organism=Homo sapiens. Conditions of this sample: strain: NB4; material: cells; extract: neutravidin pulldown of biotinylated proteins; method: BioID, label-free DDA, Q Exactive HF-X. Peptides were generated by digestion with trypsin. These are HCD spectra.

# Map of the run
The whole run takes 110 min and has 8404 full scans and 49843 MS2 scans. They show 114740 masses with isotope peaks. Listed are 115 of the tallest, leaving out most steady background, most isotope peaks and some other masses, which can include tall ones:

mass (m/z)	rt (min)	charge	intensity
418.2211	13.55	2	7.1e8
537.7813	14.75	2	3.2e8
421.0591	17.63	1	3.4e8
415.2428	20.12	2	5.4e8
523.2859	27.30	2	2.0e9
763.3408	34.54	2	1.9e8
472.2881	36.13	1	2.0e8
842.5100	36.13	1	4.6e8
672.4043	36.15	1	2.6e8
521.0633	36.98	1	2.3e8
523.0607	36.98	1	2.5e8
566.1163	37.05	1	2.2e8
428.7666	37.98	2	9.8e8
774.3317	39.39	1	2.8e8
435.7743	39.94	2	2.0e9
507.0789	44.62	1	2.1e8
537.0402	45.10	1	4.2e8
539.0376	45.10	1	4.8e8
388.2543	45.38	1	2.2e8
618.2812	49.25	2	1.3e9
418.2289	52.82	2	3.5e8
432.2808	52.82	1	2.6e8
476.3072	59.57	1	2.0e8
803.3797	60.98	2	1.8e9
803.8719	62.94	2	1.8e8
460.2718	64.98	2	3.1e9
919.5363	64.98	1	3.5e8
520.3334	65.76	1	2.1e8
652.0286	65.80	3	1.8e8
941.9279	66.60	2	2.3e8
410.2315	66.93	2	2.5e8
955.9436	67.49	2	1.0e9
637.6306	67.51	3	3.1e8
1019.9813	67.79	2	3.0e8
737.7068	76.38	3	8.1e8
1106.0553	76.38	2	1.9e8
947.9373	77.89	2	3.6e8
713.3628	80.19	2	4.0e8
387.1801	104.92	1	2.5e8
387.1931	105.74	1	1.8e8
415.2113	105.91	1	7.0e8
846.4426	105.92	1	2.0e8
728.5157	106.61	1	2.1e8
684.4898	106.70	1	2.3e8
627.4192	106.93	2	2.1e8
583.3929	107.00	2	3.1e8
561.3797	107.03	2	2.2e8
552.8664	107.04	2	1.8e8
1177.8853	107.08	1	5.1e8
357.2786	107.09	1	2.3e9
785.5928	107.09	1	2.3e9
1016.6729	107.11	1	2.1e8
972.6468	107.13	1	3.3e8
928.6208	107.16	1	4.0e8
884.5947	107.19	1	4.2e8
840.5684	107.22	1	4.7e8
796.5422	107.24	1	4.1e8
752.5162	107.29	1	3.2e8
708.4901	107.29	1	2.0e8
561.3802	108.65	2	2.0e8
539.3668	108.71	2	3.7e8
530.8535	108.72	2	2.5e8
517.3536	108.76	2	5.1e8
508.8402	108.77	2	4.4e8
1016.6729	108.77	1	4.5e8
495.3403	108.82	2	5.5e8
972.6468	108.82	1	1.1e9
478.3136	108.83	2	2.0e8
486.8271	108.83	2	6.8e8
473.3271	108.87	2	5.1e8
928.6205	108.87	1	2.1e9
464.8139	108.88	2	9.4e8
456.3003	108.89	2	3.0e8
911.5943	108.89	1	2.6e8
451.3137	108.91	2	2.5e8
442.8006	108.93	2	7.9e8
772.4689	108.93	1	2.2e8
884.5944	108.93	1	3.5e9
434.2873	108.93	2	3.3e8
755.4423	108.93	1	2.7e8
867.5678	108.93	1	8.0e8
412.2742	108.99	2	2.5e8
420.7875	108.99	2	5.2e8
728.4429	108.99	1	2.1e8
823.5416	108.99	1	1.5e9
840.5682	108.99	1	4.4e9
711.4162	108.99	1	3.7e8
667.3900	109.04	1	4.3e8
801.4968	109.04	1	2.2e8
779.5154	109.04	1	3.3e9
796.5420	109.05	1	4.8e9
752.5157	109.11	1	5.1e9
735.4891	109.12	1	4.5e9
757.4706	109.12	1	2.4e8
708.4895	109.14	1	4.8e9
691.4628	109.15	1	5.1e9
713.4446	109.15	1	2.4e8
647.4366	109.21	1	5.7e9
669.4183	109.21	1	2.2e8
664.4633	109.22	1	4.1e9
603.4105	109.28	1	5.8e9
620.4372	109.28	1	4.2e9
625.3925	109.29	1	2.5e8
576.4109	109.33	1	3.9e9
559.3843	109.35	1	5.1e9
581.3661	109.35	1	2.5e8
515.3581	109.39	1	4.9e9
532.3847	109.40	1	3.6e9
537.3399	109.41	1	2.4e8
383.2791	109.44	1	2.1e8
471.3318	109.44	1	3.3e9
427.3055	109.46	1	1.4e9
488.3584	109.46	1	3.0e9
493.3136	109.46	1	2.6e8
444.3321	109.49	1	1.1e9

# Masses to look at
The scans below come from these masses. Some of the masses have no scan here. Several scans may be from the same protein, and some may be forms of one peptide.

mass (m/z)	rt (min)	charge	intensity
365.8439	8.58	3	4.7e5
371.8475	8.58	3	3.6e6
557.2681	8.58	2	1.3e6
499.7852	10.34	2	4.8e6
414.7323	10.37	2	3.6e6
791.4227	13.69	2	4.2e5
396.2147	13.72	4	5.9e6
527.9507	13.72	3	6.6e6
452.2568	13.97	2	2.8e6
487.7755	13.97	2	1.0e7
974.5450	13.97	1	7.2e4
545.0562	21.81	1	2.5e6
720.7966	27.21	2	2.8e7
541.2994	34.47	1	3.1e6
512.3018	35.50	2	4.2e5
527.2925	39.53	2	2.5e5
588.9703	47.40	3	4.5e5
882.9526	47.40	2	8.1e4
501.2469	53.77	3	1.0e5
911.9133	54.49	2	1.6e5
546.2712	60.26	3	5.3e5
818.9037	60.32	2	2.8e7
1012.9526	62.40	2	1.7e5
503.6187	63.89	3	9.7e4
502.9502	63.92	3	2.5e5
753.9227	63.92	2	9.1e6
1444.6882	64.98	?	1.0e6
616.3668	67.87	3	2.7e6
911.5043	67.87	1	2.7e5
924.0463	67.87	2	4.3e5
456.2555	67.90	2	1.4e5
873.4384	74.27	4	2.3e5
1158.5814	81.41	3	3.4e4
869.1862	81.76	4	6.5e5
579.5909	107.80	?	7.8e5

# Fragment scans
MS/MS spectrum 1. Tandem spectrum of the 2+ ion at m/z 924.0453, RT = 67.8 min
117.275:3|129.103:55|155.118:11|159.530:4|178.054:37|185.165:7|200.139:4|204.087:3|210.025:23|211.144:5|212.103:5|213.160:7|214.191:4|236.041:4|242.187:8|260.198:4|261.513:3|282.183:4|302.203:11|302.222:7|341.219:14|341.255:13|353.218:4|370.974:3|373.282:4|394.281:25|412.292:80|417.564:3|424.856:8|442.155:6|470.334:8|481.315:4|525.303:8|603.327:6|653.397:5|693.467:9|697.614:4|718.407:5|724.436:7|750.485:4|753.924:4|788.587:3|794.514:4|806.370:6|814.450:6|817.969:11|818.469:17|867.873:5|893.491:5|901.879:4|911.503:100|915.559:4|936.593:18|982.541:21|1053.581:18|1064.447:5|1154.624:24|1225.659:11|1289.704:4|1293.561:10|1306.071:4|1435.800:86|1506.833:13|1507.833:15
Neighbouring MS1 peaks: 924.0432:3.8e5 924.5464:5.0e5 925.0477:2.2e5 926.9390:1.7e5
Possible peptides: {"VLKAPLATAAPPC(cam)SPLLK": "99%"}
From: CCAAT/enhancer-binding protein epsilon (CEBPE, Q15744)
Fragment ions: 129.103 y1-H2O; 185.165 a2; 200.139 internal-KA; 211.144 internal-PL; 213.160 b2; 242.187 y2-H2O; 260.198 y2; 282.183 internal-APL; 341.255 b3; 353.218 internal-APLA; 373.282 y3; 394.281 b4-H2O; 412.292 b4; 470.334 y4; 525.303 internal-PLATAA; 693.467 b7; 718.407 y14²⁺; 753.924 y15²⁺; 794.514 b8; 814.450 y7; 817.969 y16²⁺; 818.469 y16²⁺+i; 893.491 y8-H2O; 911.503 y8; 936.593 b10; 982.541 y9; 1053.581 y10; 1154.624 y11; 1225.659 y12; 1435.800 y14; 1506.833 y15; 1507.833 y15+i

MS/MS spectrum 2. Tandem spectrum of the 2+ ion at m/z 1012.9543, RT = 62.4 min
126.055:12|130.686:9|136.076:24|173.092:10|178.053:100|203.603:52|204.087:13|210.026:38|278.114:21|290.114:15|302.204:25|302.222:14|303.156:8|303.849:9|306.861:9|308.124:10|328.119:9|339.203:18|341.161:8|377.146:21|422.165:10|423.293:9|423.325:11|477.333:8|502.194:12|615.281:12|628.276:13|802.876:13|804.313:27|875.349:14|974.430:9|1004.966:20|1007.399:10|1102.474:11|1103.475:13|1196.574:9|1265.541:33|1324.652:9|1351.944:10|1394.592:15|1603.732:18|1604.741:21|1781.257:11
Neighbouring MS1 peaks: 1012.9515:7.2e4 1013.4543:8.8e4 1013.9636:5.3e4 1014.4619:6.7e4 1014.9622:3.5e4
Possible peptides: {"GSYNPLQYQVAHC(cam)GQTAM": "90%"}
From: CCAAT/enhancer-binding protein epsilon (CEBPE, Q15744)
Fragment ions: 136.076 immonium Y; 290.114 b3-H2O; 308.124 b3; 339.203 internal-PLQ; 422.165 b4; 502.194 b5-NH3; 615.281 b6-NH3; 804.313 y7; 875.349 y8; 1102.474 y10; 1103.475 y10+i; 1265.541 y11; 1603.732 y14; 1604.741 y14+i

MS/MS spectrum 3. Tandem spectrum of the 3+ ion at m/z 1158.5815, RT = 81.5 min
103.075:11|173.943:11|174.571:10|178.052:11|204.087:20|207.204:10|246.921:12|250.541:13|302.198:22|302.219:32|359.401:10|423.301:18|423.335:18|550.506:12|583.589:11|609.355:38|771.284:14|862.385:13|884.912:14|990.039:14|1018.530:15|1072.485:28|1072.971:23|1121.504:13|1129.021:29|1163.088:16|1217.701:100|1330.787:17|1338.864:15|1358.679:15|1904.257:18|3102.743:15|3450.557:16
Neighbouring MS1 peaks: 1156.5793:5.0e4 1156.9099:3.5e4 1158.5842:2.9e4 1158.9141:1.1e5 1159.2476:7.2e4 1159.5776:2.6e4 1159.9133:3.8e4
Possible peptides: {"GSYNPLQYQVAHC(cam)GQTAMHLPPTLAAPGQPLR": "60%", "none of these": "40%"}
From: CCAAT/enhancer-binding protein epsilon (CEBPE, Q15744), if the peptide is right
Fragment ions: 609.355 y12²⁺; 1072.485 b19²⁺; 1129.021 b20²⁺; 1217.701 y12; 1330.787 y13

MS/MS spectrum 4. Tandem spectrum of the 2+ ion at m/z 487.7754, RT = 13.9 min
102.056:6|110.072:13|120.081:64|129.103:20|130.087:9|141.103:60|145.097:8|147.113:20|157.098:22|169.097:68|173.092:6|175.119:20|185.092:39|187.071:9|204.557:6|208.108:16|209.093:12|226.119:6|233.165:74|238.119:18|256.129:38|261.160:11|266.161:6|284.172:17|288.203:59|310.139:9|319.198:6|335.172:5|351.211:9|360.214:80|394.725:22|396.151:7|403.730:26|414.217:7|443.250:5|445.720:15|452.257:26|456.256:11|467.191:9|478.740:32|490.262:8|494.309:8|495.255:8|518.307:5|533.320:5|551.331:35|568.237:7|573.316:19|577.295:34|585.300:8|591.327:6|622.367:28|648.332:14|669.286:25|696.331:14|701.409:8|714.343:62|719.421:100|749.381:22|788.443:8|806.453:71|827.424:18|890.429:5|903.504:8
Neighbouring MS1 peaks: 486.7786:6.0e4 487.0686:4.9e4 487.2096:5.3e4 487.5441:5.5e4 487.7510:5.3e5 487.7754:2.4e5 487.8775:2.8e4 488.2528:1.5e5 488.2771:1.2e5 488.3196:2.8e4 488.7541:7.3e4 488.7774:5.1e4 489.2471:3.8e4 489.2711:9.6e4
Possible peptides: {"APSPAGPLHK": "99%"}
From: CCAAT/enhancer-binding protein epsilon (CEBPE, Q15744)
Fragment ions: 110.072 immonium H; 129.103 y1-H2O; 130.087 y1-NH3; 141.103 a2; 147.113 y1; 157.098 internal-PS-CO; 169.097 b2; 185.092 internal-PS; 226.119 internal-PAG; 238.119 b3-H2O; 256.129 b3; 266.161 y2-H2O; 284.172 y2; 335.172 b4-H2O; 360.214 y7²⁺; 394.725 y8-H2O²⁺; 403.730 y8²⁺; 443.250 y9-H2O²⁺; 452.257 y9²⁺; 494.309 y4; 551.331 y5; 573.316 internal-PAGPLH; 622.367 y6; 719.421 y7; 788.443 y8-H2O; 806.453 y8; 903.504 y9

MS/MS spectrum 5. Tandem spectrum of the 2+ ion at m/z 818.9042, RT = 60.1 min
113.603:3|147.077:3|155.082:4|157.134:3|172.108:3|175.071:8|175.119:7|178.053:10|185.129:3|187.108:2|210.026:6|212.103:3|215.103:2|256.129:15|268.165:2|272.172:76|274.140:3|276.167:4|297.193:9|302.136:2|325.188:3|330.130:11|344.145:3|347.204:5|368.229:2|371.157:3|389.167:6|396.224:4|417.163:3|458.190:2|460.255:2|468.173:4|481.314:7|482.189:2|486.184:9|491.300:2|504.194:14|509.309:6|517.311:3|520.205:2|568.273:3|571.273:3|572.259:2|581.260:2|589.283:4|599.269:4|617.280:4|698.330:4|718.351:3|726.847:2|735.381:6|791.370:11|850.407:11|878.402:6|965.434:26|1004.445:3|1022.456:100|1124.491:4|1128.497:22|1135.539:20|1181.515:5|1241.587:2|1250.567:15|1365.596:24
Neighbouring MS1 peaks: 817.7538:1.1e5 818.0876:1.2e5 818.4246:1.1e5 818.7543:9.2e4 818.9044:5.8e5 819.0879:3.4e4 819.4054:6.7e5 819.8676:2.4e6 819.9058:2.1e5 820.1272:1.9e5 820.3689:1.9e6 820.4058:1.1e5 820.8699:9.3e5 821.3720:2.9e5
Possible peptides: {"ALGPGIYSSPGSYDPR": "99%"}
From: CCAAT/enhancer-binding protein epsilon (CEBPE, Q15744)
Fragment ions: 157.134 a2; 175.119 y1; 185.129 b2; 212.103 internal-GPG; 268.165 internal-LGP; 272.172 y2; 325.188 internal-LGPG; 368.229 a5; 396.224 b5; 481.314 a6; 491.300 b6-H2O; 509.309 b6; 520.205 internal-PGSYD; 698.330 y13²⁺; 726.847 y14²⁺; 791.370 y7; 878.402 y8; 965.434 y9; 1128.497 y10; 1241.587 y11

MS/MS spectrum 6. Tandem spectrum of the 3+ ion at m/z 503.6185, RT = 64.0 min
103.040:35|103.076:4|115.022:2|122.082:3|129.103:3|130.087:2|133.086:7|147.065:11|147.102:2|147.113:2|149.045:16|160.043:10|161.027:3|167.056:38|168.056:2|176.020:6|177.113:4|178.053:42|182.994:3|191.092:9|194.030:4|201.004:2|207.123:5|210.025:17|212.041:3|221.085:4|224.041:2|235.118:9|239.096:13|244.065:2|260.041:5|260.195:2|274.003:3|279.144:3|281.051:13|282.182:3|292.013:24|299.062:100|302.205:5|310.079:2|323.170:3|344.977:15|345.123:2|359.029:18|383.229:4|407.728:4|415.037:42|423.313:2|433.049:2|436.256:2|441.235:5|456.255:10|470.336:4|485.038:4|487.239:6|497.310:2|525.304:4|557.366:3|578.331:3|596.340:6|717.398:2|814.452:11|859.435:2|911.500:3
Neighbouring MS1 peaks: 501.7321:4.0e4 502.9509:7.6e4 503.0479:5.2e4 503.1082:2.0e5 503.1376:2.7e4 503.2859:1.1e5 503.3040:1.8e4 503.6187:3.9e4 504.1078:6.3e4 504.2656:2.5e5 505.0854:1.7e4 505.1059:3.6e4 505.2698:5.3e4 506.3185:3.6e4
Possible peptides: {"APLATAAPPC(cam)SPLLK as its M+2 isotope": "90%"}
From: CCAAT/enhancer-binding protein epsilon (CEBPE, Q15744)
Fragment ions: 129.103 y1-H2O; 130.087 y1-NH3; 147.113 y1; 260.195 y2; 282.182 b3; 407.728 y7²⁺; 436.256 b5-H2O; 456.255 y8²⁺; 470.336 y4; 497.310 a6; 525.304 b6; 557.366 y5; 578.331 b7-H2O; 596.340 b7; 717.398 y6; 814.452 y7; 911.500 y8

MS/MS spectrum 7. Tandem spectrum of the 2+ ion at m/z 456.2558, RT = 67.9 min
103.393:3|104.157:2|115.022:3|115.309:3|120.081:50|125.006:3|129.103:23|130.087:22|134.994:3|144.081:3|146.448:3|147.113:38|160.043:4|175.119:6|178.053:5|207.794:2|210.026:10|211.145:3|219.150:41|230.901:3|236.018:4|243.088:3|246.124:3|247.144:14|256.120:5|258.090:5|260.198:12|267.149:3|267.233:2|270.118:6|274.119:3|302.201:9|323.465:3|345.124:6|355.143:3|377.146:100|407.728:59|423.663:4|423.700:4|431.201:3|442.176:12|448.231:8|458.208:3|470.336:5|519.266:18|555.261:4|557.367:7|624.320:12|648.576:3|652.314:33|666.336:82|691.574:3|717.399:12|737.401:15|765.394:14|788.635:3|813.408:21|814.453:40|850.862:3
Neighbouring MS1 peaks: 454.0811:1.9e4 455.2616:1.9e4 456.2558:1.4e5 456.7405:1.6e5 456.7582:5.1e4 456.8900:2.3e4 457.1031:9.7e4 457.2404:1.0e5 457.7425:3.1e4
Relative to scan 1, this peptide measures about 935.58 Da lighter. Shared peaks include that scan's y2, y4 and y7.
Possible peptides: {"PPC(cam)SPLLK": "99%"}
From: CCAAT/enhancer-binding protein epsilon (CEBPE, Q15744)
Fragment ions: 129.103 y1-H2O; 130.087 y1-NH3; 147.113 y1; 260.198 y2; 345.124 internal-PC(cam)S; 355.143 b3; 407.728 y7²⁺; 442.176 b4; 458.208 internal-C(cam)SPL; 470.336 y4; 555.261 internal-PC(cam)SPL; 557.367 y5; 624.320 a6; 652.314 b6; 717.399 y6; 737.401 a7; 765.394 b7; 814.453 y7

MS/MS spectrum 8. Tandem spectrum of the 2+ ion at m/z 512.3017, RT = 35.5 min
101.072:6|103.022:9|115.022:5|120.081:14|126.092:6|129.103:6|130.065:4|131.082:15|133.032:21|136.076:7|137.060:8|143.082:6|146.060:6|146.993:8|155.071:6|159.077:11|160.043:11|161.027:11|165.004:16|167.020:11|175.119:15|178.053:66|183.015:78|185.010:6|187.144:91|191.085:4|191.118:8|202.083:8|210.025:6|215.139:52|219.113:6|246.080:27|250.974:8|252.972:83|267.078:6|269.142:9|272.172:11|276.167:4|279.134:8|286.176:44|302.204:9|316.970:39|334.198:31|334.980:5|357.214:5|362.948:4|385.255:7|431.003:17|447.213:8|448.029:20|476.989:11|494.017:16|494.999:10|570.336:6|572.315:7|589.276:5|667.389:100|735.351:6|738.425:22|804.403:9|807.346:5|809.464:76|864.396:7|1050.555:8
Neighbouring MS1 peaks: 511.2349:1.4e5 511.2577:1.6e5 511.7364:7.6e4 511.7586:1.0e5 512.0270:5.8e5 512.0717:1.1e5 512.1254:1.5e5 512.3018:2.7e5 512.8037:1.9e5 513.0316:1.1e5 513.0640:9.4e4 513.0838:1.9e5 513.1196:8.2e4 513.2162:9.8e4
Possible peptides: {"TLAAPGQPLR": "99%"}
From: CCAAT/enhancer-binding protein epsilon (CEBPE, Q15744)
Fragment ions: 101.072 immonium Q; 175.119 y1; 187.144 a2; 215.139 b2; 286.176 b3; 334.198 y6²⁺; 357.214 b4; 385.255 y3; 570.336 y5; 667.389 y6; 738.425 y7; 809.464 y8

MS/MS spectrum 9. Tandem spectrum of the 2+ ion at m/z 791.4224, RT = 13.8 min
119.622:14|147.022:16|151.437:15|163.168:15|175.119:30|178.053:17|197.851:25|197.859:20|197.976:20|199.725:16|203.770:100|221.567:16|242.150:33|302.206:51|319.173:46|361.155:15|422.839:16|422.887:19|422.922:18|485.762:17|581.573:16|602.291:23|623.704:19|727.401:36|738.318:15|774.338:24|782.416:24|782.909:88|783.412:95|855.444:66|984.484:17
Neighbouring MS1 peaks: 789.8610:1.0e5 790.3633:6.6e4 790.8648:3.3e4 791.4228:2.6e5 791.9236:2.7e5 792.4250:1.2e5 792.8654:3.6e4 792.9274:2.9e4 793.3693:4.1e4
Possible peptides: {"AVAVKEEPRGPEGSR": "90%"}
From: CCAAT/enhancer-binding protein epsilon (CEBPE, Q15744)
Fragment ions: 175.119 y1; 242.150 b3; 319.173 y3; 602.291 y6; 727.401 b7; 782.416 prec-H2O²⁺; 782.909 prec-NH3²⁺; 783.412 prec-NH3²⁺+i; 855.444 y8; 984.484 y9

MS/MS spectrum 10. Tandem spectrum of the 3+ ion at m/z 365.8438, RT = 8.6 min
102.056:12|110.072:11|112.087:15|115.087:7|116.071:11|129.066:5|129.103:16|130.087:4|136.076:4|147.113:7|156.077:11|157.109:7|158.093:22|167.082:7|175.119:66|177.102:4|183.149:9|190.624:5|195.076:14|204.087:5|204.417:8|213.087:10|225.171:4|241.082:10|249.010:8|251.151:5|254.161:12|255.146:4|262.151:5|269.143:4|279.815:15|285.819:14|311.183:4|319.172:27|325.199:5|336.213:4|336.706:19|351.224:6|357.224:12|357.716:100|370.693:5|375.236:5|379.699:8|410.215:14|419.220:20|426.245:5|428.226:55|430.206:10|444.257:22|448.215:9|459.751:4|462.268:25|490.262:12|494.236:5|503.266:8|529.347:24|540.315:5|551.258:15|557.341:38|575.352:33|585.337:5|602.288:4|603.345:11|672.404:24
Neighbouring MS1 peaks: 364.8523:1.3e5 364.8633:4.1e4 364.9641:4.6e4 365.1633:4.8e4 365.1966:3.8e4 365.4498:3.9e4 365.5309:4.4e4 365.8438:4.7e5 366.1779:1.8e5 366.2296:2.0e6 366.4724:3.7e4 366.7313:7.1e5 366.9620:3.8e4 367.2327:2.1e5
Possible peptides: {"EE(-h2o)PRGPEGSR": "45%", "E(-h2o)EPRGPEGSR": "45%"}
From: CCAAT/enhancer-binding protein epsilon (CEBPE, Q15744)
Fragment ions for the leading candidate: 102.056 a1; 112.087 immonium R-NH3; 157.109 y1-H2O; 158.093 y1-NH3; 175.119 y1; 213.087 a2; 241.082 b2; 262.151 y2; 285.819 y8³⁺; 311.183 internal-PRG; 319.172 y3; 370.693 y7-H2O²⁺; 379.699 y7²⁺; 419.220 y8-H2O²⁺; 428.226 y8²⁺; 430.206 y4-H2O; 448.215 y4; 494.236 b4; 551.258 b5; 602.288 y6

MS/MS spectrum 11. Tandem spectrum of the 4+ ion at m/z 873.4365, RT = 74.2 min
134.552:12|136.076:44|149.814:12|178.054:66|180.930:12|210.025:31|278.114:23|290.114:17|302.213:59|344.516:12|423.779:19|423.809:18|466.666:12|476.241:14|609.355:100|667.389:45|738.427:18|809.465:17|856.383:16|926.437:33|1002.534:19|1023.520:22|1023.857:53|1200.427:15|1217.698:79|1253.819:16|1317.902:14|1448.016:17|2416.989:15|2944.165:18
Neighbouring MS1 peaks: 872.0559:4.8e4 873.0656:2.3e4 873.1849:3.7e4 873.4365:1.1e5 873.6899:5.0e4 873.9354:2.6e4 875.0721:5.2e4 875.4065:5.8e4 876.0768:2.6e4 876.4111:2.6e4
Possible peptides: {"GSYNPLQYQVAHC(cam)GQTAM(ox)HLPPTLAAPGQPLR as its M+1 isotope": "55%", "none of these": "45%"}
From: CCAAT/enhancer-binding protein epsilon (CEBPE, Q15744), if the peptide is right
Fragment ions: 136.076 immonium Y; 278.114 internal-YN; 290.114 b3-H2O; 609.355 y12²⁺; 667.389 y6; 738.427 y7; 809.465 y8; 1023.520 y28³⁺; 1023.857 y28³⁺+i; 1217.698 y12

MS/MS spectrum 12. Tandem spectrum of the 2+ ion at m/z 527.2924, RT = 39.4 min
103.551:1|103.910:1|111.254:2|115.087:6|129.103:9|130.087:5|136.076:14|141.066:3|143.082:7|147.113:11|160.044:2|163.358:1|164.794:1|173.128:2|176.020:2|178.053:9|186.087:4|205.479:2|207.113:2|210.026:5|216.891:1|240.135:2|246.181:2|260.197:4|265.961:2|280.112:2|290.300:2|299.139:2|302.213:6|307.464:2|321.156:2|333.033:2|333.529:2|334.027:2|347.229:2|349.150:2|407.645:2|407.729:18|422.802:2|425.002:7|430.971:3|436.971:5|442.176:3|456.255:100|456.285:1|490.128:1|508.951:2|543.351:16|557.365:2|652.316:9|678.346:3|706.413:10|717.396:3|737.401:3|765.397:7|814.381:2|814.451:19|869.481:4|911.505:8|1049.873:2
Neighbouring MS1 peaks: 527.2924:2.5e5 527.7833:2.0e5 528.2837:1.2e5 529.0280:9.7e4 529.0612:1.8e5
Relative to scan 7, this peptide measures about 142.07 Da heavier. Shared peaks include that scan's y1, y2, y5, y6, y7 and y7²⁺.
Possible peptides: {"AAPPC(cam)SPLLK": "99%"}
From: CCAAT/enhancer-binding protein epsilon (CEBPE, Q15744)
Fragment ions: 115.087 a2; 129.103 y1-H2O; 130.087 y1-NH3; 143.082 b2; 147.113 y1; 240.135 b3; 260.197 y2; 407.729 y7²⁺; 442.176 internal-PPC(cam)S; 456.255 y8²⁺; 557.365 y5; 652.316 internal-PPC(cam)SPL; 717.396 y6; 814.451 y7; 911.505 y8

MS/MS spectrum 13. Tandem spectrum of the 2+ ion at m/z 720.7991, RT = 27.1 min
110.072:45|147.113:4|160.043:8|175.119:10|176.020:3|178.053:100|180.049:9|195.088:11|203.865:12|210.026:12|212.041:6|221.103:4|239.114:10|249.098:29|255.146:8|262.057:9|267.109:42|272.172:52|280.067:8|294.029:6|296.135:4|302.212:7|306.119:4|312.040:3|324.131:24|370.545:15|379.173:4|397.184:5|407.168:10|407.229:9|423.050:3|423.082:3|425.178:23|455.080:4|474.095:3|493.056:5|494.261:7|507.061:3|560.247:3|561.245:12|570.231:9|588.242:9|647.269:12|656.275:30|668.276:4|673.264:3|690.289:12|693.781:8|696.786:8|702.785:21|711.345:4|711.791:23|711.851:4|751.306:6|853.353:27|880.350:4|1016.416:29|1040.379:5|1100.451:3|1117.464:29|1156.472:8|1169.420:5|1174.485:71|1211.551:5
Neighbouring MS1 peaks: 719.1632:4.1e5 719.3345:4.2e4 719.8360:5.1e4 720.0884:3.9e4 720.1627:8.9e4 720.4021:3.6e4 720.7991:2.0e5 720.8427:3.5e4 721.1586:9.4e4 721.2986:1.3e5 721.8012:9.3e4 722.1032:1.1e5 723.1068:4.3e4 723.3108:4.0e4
Possible peptides: {"(ac)-SHGTYYEC(cam)EPR": "99%"}
From: CCAAT/enhancer-binding protein epsilon (CEBPE, Q15744)
Fragment ions: 110.072 immonium H; 175.119 y1; 195.088 internal-HG; 239.114 a2; 249.098 b2-H2O; 255.146 y2-NH3; 267.109 b2; 272.172 y2; 296.135 a3; 306.119 b3-H2O; 324.131 b3; 397.184 a4; 407.168 b4-H2O; 425.178 b4; 560.247 a5; 561.245 y4; 570.231 b5-H2O; 588.242 b5; 647.269 y10-H2O²⁺; 656.275 y10²⁺; 673.264 y5-NH3; 690.289 y5; 711.791 prec-H2O²⁺; 751.306 b6; 853.353 y6; 880.350 b7; 1016.416 y7; 1040.379 b8; 1117.464 y8; 1156.472 y9-H2O; 1169.420 b9; 1174.485 y9

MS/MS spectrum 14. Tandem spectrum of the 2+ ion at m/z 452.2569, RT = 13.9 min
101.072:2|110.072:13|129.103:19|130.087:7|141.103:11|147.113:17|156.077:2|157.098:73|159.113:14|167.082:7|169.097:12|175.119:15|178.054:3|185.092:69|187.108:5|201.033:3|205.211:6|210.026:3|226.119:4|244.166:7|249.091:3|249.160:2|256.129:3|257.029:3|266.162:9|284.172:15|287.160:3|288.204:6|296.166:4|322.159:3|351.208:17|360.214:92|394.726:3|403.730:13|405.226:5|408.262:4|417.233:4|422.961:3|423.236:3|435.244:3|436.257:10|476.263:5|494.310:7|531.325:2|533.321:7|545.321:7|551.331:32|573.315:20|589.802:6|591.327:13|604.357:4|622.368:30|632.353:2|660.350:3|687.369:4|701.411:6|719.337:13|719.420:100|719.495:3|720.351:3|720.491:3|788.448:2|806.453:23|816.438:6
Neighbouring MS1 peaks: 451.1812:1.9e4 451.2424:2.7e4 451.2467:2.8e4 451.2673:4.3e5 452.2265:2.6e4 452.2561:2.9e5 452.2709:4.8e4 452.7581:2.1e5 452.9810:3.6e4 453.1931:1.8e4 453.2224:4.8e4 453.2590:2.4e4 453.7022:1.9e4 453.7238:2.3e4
Compared with scan 4, this peptide measures about 71.04 Da lighter. The two peak together, so the shorter may have broken off the longer in the ion source. The peaks in common include scan 4's y2, y4, y5, y6, y7, y7²⁺, y8 and y8²⁺. Moved by the same mass: that scan's b3 to 185.092 (b2 here).
Possible peptides: {"PSPAGPLHK": "99%"}
From: CCAAT/enhancer-binding protein epsilon (CEBPE, Q15744)
Fragment ions: 110.072 immonium H; 129.103 y1-H2O; 130.087 y1-NH3; 141.103 internal-PA-CO; 147.113 y1; 157.098 a2; 167.082 b2-H2O; 169.097 internal-PA; 185.092 b2; 226.119 internal-PAG; 256.129 internal-SPA; 266.162 y2-H2O; 284.172 y2; 360.214 y7²⁺; 394.726 y8-H2O²⁺; 403.730 y8²⁺; 405.226 internal-GPLH; 436.257 internal-PAGPL; 494.310 y4; 551.331 y5; 573.315 internal-PAGPLH; 622.368 y6; 719.420 y7; 788.448 y8-H2O; 806.453 y8

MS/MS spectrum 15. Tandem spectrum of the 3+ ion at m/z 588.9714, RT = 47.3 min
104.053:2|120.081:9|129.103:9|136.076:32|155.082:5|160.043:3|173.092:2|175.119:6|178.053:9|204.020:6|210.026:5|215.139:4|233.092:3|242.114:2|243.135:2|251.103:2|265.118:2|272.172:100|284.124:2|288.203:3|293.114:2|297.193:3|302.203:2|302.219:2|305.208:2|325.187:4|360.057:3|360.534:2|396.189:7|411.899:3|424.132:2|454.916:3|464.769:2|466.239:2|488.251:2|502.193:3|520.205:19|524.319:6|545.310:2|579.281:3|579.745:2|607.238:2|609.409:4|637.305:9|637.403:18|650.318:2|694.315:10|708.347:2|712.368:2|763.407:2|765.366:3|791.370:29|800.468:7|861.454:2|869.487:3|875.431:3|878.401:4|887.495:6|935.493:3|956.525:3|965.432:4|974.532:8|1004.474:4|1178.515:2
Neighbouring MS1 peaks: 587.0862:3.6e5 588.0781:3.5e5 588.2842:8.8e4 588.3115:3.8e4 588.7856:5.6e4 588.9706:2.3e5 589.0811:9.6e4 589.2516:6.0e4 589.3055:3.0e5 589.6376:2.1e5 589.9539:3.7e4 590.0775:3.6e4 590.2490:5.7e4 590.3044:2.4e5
Relative to scan 5, the neutral mass is about 128.10 Da heavier. Shared peaks include that scan's y1, y2, y7, y8 and y9. Moved by the same mass: that scan's b5 to 524.319 (b6 here), b6 to 637.403 (b7 here).
Possible peptides: {"KALGPGIYSSPGSYDPR": "99%"}
From: CCAAT/enhancer-binding protein epsilon (CEBPE, Q15744)
Fragment ions: 136.076 immonium Y; 155.082 internal-GP; 175.119 y1; 233.092 internal-YS-H2O; 242.114 internal-SPG; 251.103 internal-YS; 272.172 y2; 325.187 internal-LGPG; 396.189 y7²⁺; 520.205 internal-PGSYD; 524.319 b6; 609.409 a7; 637.403 b7; 694.315 y6; 791.370 y7; 800.468 b8; 869.487 b9-H2O; 878.401 y8; 887.495 b9; 956.525 b10-H2O; 965.432 y9; 974.532 b10
Looks chimeric with: FSSC(cam)GGGGGSFGAGGGFGSR [z=3] - 466.239 y4; 637.305 y7; 708.347 y8; 765.366 y9

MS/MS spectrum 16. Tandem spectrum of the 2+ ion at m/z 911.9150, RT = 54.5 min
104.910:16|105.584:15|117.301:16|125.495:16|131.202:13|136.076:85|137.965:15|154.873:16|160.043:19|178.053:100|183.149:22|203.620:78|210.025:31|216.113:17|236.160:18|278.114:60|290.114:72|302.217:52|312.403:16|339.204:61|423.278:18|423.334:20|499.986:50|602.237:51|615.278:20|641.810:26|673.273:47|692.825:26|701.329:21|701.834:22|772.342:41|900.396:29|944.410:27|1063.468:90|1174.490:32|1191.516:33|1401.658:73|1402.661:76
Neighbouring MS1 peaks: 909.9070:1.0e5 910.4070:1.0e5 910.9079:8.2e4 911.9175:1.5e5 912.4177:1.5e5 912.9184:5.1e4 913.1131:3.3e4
Against scan 2, the neutral mass is about 202.08 Da lighter. Shifted by that mass: that scan's y7 to 602.237 (y5 here), y8 to 673.273 (y6 here), y10 to 900.396 (y8 here), y11 to 1063.468 (y9 here), y14 to 1401.658 (y12 here).
Possible peptides: {"GSYNPLQYQVAHC(cam)GQT": "90%"}
From: CCAAT/enhancer-binding protein epsilon (CEBPE, Q15744)
Fragment ions: 136.076 immonium Y; 278.114 internal-YN; 290.114 b3-H2O; 339.204 internal-PLQ; 602.237 y5; 615.278 b6-NH3; 673.273 y6; 692.825 y12-NH3²⁺; 701.329 y12²⁺; 701.834 y12²⁺+i; 772.342 y7; 900.396 y8; 1063.468 y9; 1174.490 y10-NH3; 1191.516 y10; 1401.658 y12; 1402.661 y12+i

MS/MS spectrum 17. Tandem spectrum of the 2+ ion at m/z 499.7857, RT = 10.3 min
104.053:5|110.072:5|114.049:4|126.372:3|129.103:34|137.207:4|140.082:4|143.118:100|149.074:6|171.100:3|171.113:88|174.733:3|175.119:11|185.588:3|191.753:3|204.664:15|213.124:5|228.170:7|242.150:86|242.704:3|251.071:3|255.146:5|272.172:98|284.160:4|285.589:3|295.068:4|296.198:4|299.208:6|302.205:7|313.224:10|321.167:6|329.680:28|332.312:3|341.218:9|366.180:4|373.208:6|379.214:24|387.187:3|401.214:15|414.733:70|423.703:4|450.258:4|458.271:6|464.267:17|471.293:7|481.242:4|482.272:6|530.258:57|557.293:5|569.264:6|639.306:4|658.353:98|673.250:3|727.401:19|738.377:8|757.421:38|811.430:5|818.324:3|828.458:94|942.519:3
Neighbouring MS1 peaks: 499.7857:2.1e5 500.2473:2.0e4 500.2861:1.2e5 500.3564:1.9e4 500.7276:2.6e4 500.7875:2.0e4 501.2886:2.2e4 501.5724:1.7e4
Relative to scan 9, the neutral mass is about 583.27 Da lighter. The peaks in common include scan 9's b3, b7 and y1. Shifted by that mass: scan 9's y8 to 272.172 (y2 here), y9 to 401.214 (y3 here).
Possible peptides: {"AVAVKEEPR": "99%"}
From: CCAAT/enhancer-binding protein epsilon (CEBPE, Q15744)
Fragment ions: 143.118 a2; 171.113 b2; 175.119 y1; 228.170 internal-VK; 242.150 b3; 255.146 y2-NH3; 272.172 y2; 299.208 internal-AVK; 313.224 a4; 321.167 y5-NH3²⁺; 329.680 y5²⁺; 341.218 b4; 379.214 y6²⁺; 387.187 internal-KEE; 401.214 y3; 414.733 y7²⁺; 464.267 y8²⁺; 530.258 y4; 658.353 y5; 727.401 b7; 757.421 y6; 811.430 y7-NH3; 828.458 y7

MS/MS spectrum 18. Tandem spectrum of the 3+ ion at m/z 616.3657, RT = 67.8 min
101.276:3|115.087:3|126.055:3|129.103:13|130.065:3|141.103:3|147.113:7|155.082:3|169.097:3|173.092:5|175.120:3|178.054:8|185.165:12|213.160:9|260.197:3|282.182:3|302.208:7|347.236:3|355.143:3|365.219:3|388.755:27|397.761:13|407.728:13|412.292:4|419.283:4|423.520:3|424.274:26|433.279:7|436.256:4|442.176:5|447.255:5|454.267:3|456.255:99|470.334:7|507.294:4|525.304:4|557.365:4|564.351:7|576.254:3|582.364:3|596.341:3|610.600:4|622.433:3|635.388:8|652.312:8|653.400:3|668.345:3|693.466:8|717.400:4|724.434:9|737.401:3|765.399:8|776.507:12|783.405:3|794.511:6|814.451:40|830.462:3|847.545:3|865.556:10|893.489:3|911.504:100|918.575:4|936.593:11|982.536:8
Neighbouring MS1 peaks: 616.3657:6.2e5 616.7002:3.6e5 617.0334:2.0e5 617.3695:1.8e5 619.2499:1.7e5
The same neutral mass as scan 1, in a different charge state and at about the same time. Recurring here: that scan's b7, b8, b10, y2, y4, y7, y8 and y9.
Possible peptides: {"VLKAPLATAAPPC(cam)SPLLK": "99%"}
From: CCAAT/enhancer-binding protein epsilon (CEBPE, Q15744)
Fragment ions: 129.103 y1-H2O; 141.103 internal-AP-CO; 147.113 y1; 155.082 internal-AT-H2O; 169.097 internal-AP; 173.092 internal-AT; 185.165 a2; 213.160 b2; 260.197 y2; 282.182 internal-APL; 347.236 b7²⁺; 355.143 internal-PPC(cam); 388.755 b8-H2O²⁺; 397.761 b8²⁺; 407.728 y7²⁺; 412.292 b4; 424.274 b9-H2O²⁺; 433.279 b9²⁺; 442.176 internal-PPC(cam)S; 454.267 internal-PLATA; 456.255 y8²⁺; 470.334 y4; 525.304 internal-PLATAA; 557.365 y5; 622.433 b6; 652.312 internal-PPC(cam)SPL; 668.345 internal-PC(cam)SPLL; 693.466 b7; 717.400 y6; 776.507 b8-H2O; 794.511 b8; 814.451 y7; 847.545 b9-H2O; 865.556 b9; 893.489 y8-H2O; 911.504 y8; 918.575 b10-H2O; 936.593 b10; 982.536 y9

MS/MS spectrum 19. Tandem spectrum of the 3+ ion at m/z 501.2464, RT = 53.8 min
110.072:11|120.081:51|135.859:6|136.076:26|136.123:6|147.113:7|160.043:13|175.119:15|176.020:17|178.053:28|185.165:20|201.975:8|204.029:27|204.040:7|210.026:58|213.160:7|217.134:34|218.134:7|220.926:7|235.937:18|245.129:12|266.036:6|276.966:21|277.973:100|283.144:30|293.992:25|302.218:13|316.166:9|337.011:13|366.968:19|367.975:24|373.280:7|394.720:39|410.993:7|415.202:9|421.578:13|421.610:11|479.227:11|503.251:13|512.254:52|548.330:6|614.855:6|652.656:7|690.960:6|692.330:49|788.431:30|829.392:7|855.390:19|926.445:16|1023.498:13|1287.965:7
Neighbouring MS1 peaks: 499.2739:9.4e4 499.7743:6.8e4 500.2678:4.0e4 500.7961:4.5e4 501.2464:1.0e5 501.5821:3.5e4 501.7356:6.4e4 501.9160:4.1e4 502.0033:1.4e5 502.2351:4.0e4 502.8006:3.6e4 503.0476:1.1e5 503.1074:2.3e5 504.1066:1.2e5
Possible peptides: {"PFAYPPHTFGPDR": "99%"}
From: CCAAT/enhancer-binding protein epsilon (CEBPE, Q15744)
Fragment ions: 110.072 immonium H; 120.081 immonium F; 136.076 immonium Y; 175.119 y1; 217.134 a2; 218.134 a2+i; 245.129 b2; 316.166 b3; 415.202 y7²⁺; 479.227 b4; 503.251 y9-H2O²⁺; 512.254 y9²⁺; 692.330 y6; 829.392 y7; 926.445 y8; 1023.498 y9

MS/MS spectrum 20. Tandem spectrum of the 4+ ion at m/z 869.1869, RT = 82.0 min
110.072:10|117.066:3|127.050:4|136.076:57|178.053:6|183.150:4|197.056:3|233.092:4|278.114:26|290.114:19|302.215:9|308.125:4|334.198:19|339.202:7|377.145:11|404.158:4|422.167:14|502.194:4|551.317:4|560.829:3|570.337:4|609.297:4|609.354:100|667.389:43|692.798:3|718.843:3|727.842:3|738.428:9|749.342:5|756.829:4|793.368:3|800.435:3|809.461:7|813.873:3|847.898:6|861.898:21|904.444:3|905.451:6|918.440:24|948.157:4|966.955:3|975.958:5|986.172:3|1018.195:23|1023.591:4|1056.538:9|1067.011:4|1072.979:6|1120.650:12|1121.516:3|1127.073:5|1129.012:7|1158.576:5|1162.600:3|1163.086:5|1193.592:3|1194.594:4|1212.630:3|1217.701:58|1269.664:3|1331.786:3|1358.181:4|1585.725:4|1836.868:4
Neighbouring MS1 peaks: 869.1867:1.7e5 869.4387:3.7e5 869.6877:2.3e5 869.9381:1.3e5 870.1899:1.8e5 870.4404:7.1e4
Compared with scan 8, the neutral mass is about 2450.13 Da heavier. Recurring here: scan 8's y5, y6, y6²⁺, y7 and y8.
Possible peptides: {"GSYNPLQYQVAHC(cam)GQTAMHLPPTLAAPGQPLR": "90%"}
From: CCAAT/enhancer-binding protein epsilon (CEBPE, Q15744)
Fragment ions: 110.072 immonium H; 117.066 a2; 127.050 b2-H2O; 136.076 immonium Y; 278.114 internal-YN; 290.114 b3-H2O; 308.125 b3; 334.198 y6²⁺; 339.202 internal-PLQ; 404.158 b4-H2O; 422.167 b4; 502.194 b5-NH3; 551.317 internal-PPTLAA; 560.829 y11²⁺; 570.337 y5; 609.354 y12²⁺; 667.389 y6; 738.428 y7; 809.461 y8; 905.451 y25³⁺; 948.157 y26³⁺; 1018.195 y28³⁺; 1023.591 y10; 1120.650 y11; 1127.073 y21²⁺; 1129.012 b20²⁺; 1158.576 prec³⁺; 1162.600 y22²⁺; 1217.701 y12

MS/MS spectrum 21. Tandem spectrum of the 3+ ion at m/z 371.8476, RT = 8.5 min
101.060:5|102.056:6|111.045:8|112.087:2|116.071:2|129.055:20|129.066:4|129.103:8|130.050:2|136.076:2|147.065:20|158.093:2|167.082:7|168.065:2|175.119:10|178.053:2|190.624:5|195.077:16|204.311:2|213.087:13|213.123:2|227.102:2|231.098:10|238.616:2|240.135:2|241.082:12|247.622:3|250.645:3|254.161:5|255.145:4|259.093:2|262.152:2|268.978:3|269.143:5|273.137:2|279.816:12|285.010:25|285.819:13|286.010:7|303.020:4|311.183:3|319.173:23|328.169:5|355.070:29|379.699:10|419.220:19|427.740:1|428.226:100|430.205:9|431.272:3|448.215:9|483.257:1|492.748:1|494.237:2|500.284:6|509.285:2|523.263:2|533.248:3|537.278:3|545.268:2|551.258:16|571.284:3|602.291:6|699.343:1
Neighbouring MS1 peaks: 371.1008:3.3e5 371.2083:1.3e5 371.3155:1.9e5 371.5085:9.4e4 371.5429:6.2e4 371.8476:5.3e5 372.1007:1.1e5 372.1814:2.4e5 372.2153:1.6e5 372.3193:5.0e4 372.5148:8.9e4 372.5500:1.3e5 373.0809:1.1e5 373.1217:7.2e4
Relative to scan 9, this peptide measures about 468.31 Da lighter. The peaks in common include scan 9's y1, y3 and y6. Shifted by that mass: scan 9's b7 to 259.093 (b2 here).
Possible peptides: {"EEPRGPEGSR": "99%"}
From: CCAAT/enhancer-binding protein epsilon (CEBPE, Q15744)
Fragment ions: 102.056 a1; 112.087 immonium R-NH3; 158.093 y1-NH3; 175.119 y1; 227.102 internal-EP; 231.098 a2; 241.082 b2-H2O; 247.622 b4-H2O²⁺; 254.161 internal-PR; 259.093 b2; 262.152 y2; 273.137 y5²⁺; 285.819 y8³⁺; 311.183 internal-PRG; 319.173 y3; 379.699 y7²⁺; 419.220 y8-H2O²⁺; 428.226 y8²⁺; 430.205 y4-H2O; 448.215 y4; 492.748 y9²⁺; 494.237 b4-H2O; 537.278 internal-PRGPE; 545.268 y5; 551.258 b5-H2O; 602.291 y6

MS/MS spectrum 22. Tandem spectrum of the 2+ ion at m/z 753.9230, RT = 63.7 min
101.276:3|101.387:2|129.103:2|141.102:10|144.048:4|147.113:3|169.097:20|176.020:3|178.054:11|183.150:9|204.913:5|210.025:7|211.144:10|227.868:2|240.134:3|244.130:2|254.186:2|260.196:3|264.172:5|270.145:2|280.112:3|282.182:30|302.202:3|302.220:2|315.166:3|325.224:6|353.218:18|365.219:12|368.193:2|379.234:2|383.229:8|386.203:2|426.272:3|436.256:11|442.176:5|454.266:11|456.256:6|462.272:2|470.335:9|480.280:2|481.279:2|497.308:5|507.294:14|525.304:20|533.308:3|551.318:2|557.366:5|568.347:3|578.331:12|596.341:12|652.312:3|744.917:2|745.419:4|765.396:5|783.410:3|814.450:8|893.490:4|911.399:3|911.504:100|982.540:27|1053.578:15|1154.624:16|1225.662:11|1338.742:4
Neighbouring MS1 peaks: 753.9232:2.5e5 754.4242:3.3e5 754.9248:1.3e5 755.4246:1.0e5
Compared with scan 18, the neutral mass is about 340.24 Da lighter. The peaks in common include that scan's y1, y2, y4, y5, y7, y8, y8²⁺ and y9. Moved by the same mass: that scan's b6 to 282.182 (b3 here), b7 to 353.218 (b4 here), b8 to 454.266 (b5 here), b9 to 525.304 (b6 here), b10 to 596.341 (b7 here).
Possible peptides: {"APLATAAPPC(cam)SPLLK": "99%"}
From: CCAAT/enhancer-binding protein epsilon (CEBPE, Q15744)
Fragment ions: 129.103 y1-H2O; 141.102 a2; 147.113 y1; 169.097 b2; 183.150 internal-PL-CO; 211.144 internal-PL; 240.134 internal-AAP; 244.130 internal-ATA; 254.186 a3; 260.196 y2; 264.172 b3-H2O; 282.182 b3; 315.166 internal-ATAA; 325.224 a4; 353.218 b4; 383.229 internal-PLAT; 426.272 a5; 436.256 b5-H2O; 442.176 internal-PPC(cam)S; 454.266 b5; 456.256 y8²⁺; 470.335 y4; 497.308 a6; 507.294 b6-H2O; 525.304 b6; 557.366 y5; 568.347 a7; 578.331 b7-H2O; 596.341 b7; 652.312 internal-PPC(cam)SPL; 744.917 prec-H2O²⁺; 745.419 prec-H2O²⁺+i; 814.450 y7; 893.490 y8-H2O; 911.504 y8; 982.540 y9; 1053.578 y10; 1154.624 y11; 1225.662 y12; 1338.742 y13

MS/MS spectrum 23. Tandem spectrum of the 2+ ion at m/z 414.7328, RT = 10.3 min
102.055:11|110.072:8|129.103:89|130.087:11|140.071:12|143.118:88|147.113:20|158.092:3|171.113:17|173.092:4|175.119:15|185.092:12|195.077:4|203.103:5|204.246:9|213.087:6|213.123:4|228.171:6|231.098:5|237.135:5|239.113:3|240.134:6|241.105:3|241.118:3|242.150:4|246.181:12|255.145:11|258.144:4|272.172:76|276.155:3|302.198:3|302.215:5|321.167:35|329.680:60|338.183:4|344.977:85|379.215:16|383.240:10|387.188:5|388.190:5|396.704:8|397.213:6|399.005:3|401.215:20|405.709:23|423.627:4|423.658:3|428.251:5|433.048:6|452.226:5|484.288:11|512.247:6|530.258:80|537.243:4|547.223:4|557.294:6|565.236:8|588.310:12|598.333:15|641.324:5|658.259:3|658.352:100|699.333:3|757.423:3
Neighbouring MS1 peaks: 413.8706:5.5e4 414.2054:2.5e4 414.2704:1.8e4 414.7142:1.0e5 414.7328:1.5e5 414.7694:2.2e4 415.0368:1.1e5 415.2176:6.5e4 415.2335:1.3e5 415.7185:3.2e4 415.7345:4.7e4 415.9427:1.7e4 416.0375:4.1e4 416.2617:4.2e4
Compared with scan 17, this peptide measures about 170.11 Da lighter. The two peak together, so the shorter may have broken off the longer in the ion source. The peaks in common include scan 17's y1, y2, y3, y4, y5, y5²⁺, y6 and y6²⁺. Shifted by that mass: scan 17's b7 to 557.294 (b5 here).
Possible peptides: {"AVKEEPR": "99%"}
From: CCAAT/enhancer-binding protein epsilon (CEBPE, Q15744)
Fragment ions: 102.055 immonium E; 143.118 a2; 158.092 y1-NH3; 171.113 b2; 175.119 y1; 228.171 internal-VK; 240.134 internal-KE-H2O; 255.145 y2-NH3; 258.144 internal-KE; 272.172 y2; 321.167 y5-NH3²⁺; 329.680 y5²⁺; 379.215 y6²⁺; 387.188 internal-KEE; 401.215 y3; 428.251 b4; 512.247 y4-H2O; 530.258 y4; 557.294 b5; 641.324 y5-NH3; 658.352 y5; 757.423 y6

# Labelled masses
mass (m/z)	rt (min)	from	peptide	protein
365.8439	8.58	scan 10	EE(-h2o)PRGPEGSR (site uncertain)	CEBPE
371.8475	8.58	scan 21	EEPRGPEGSR	CEBPE
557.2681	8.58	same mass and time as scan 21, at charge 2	EEPRGPEGSR	CEBPE
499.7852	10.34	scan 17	AVAVKEEPR	CEBPE
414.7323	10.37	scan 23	AVKEEPR	CEBPE
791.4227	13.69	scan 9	AVAVKEEPRGPEGSR	CEBPE
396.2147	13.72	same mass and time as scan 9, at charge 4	AVAVKEEPRGPEGSR	CEBPE
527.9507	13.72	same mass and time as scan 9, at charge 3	AVAVKEEPRGPEGSR	CEBPE
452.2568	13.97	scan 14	PSPAGPLHK	CEBPE
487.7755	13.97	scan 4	APSPAGPLHK	CEBPE
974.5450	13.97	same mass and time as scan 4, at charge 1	APSPAGPLHK	CEBPE
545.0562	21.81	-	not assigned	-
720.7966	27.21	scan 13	(ac)-SHGTYYEC(cam)EPR	CEBPE
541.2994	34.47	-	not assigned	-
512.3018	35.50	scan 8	TLAAPGQPLR	CEBPE
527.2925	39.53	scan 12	AAPPC(cam)SPLLK	CEBPE
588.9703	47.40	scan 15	KALGPGIYSSPGSYDPR	CEBPE
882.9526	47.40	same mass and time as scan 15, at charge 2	KALGPGIYSSPGSYDPR	CEBPE
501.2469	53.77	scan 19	PFAYPPHTFGPDR	CEBPE
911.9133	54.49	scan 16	GSYNPLQYQVAHC(cam)GQT	CEBPE
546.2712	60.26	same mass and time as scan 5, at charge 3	ALGPGIYSSPGSYDPR	CEBPE
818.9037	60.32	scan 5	ALGPGIYSSPGSYDPR	CEBPE
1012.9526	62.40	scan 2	GSYNPLQYQVAHC(cam)GQTAM	CEBPE
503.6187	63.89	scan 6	APLATAAPPC(cam)SPLLK as its M+2 isotope	CEBPE
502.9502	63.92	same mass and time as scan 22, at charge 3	APLATAAPPC(cam)SPLLK	CEBPE
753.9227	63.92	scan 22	APLATAAPPC(cam)SPLLK	CEBPE
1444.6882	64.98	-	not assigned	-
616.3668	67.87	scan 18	VLKAPLATAAPPC(cam)SPLLK	CEBPE
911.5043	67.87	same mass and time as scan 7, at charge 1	PPC(cam)SPLLK	CEBPE
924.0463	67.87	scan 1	VLKAPLATAAPPC(cam)SPLLK	CEBPE
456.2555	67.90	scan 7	PPC(cam)SPLLK	CEBPE
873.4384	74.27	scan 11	GSYNPLQYQVAHC(cam)GQTAM(ox)HLPPTLAAPGQPLR as its M+1 isotope (uncertain)	CEBPE, if the peptide is right
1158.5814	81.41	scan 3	GSYNPLQYQVAHC(cam)GQTAMHLPPTLAAPGQPLR (uncertain)	CEBPE, if the peptide is right
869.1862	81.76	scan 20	GSYNPLQYQVAHC(cam)GQTAMHLPPTLAAPGQPLR	CEBPE
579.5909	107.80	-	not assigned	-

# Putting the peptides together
- Scans 1, 2, 4, 5, 6, 7, 8, 9, 10, 12, 13, 14, 15, 16, 17, 18, 19, 20, 21, 22 and 23: 18 peptides of CCAAT/enhancer-binding protein epsilon (CEBPE, Q15744). These scans cover residues 2-12, 87-131 and 136-195 of its 281 residues. Scans 3 and 11 may belong here too.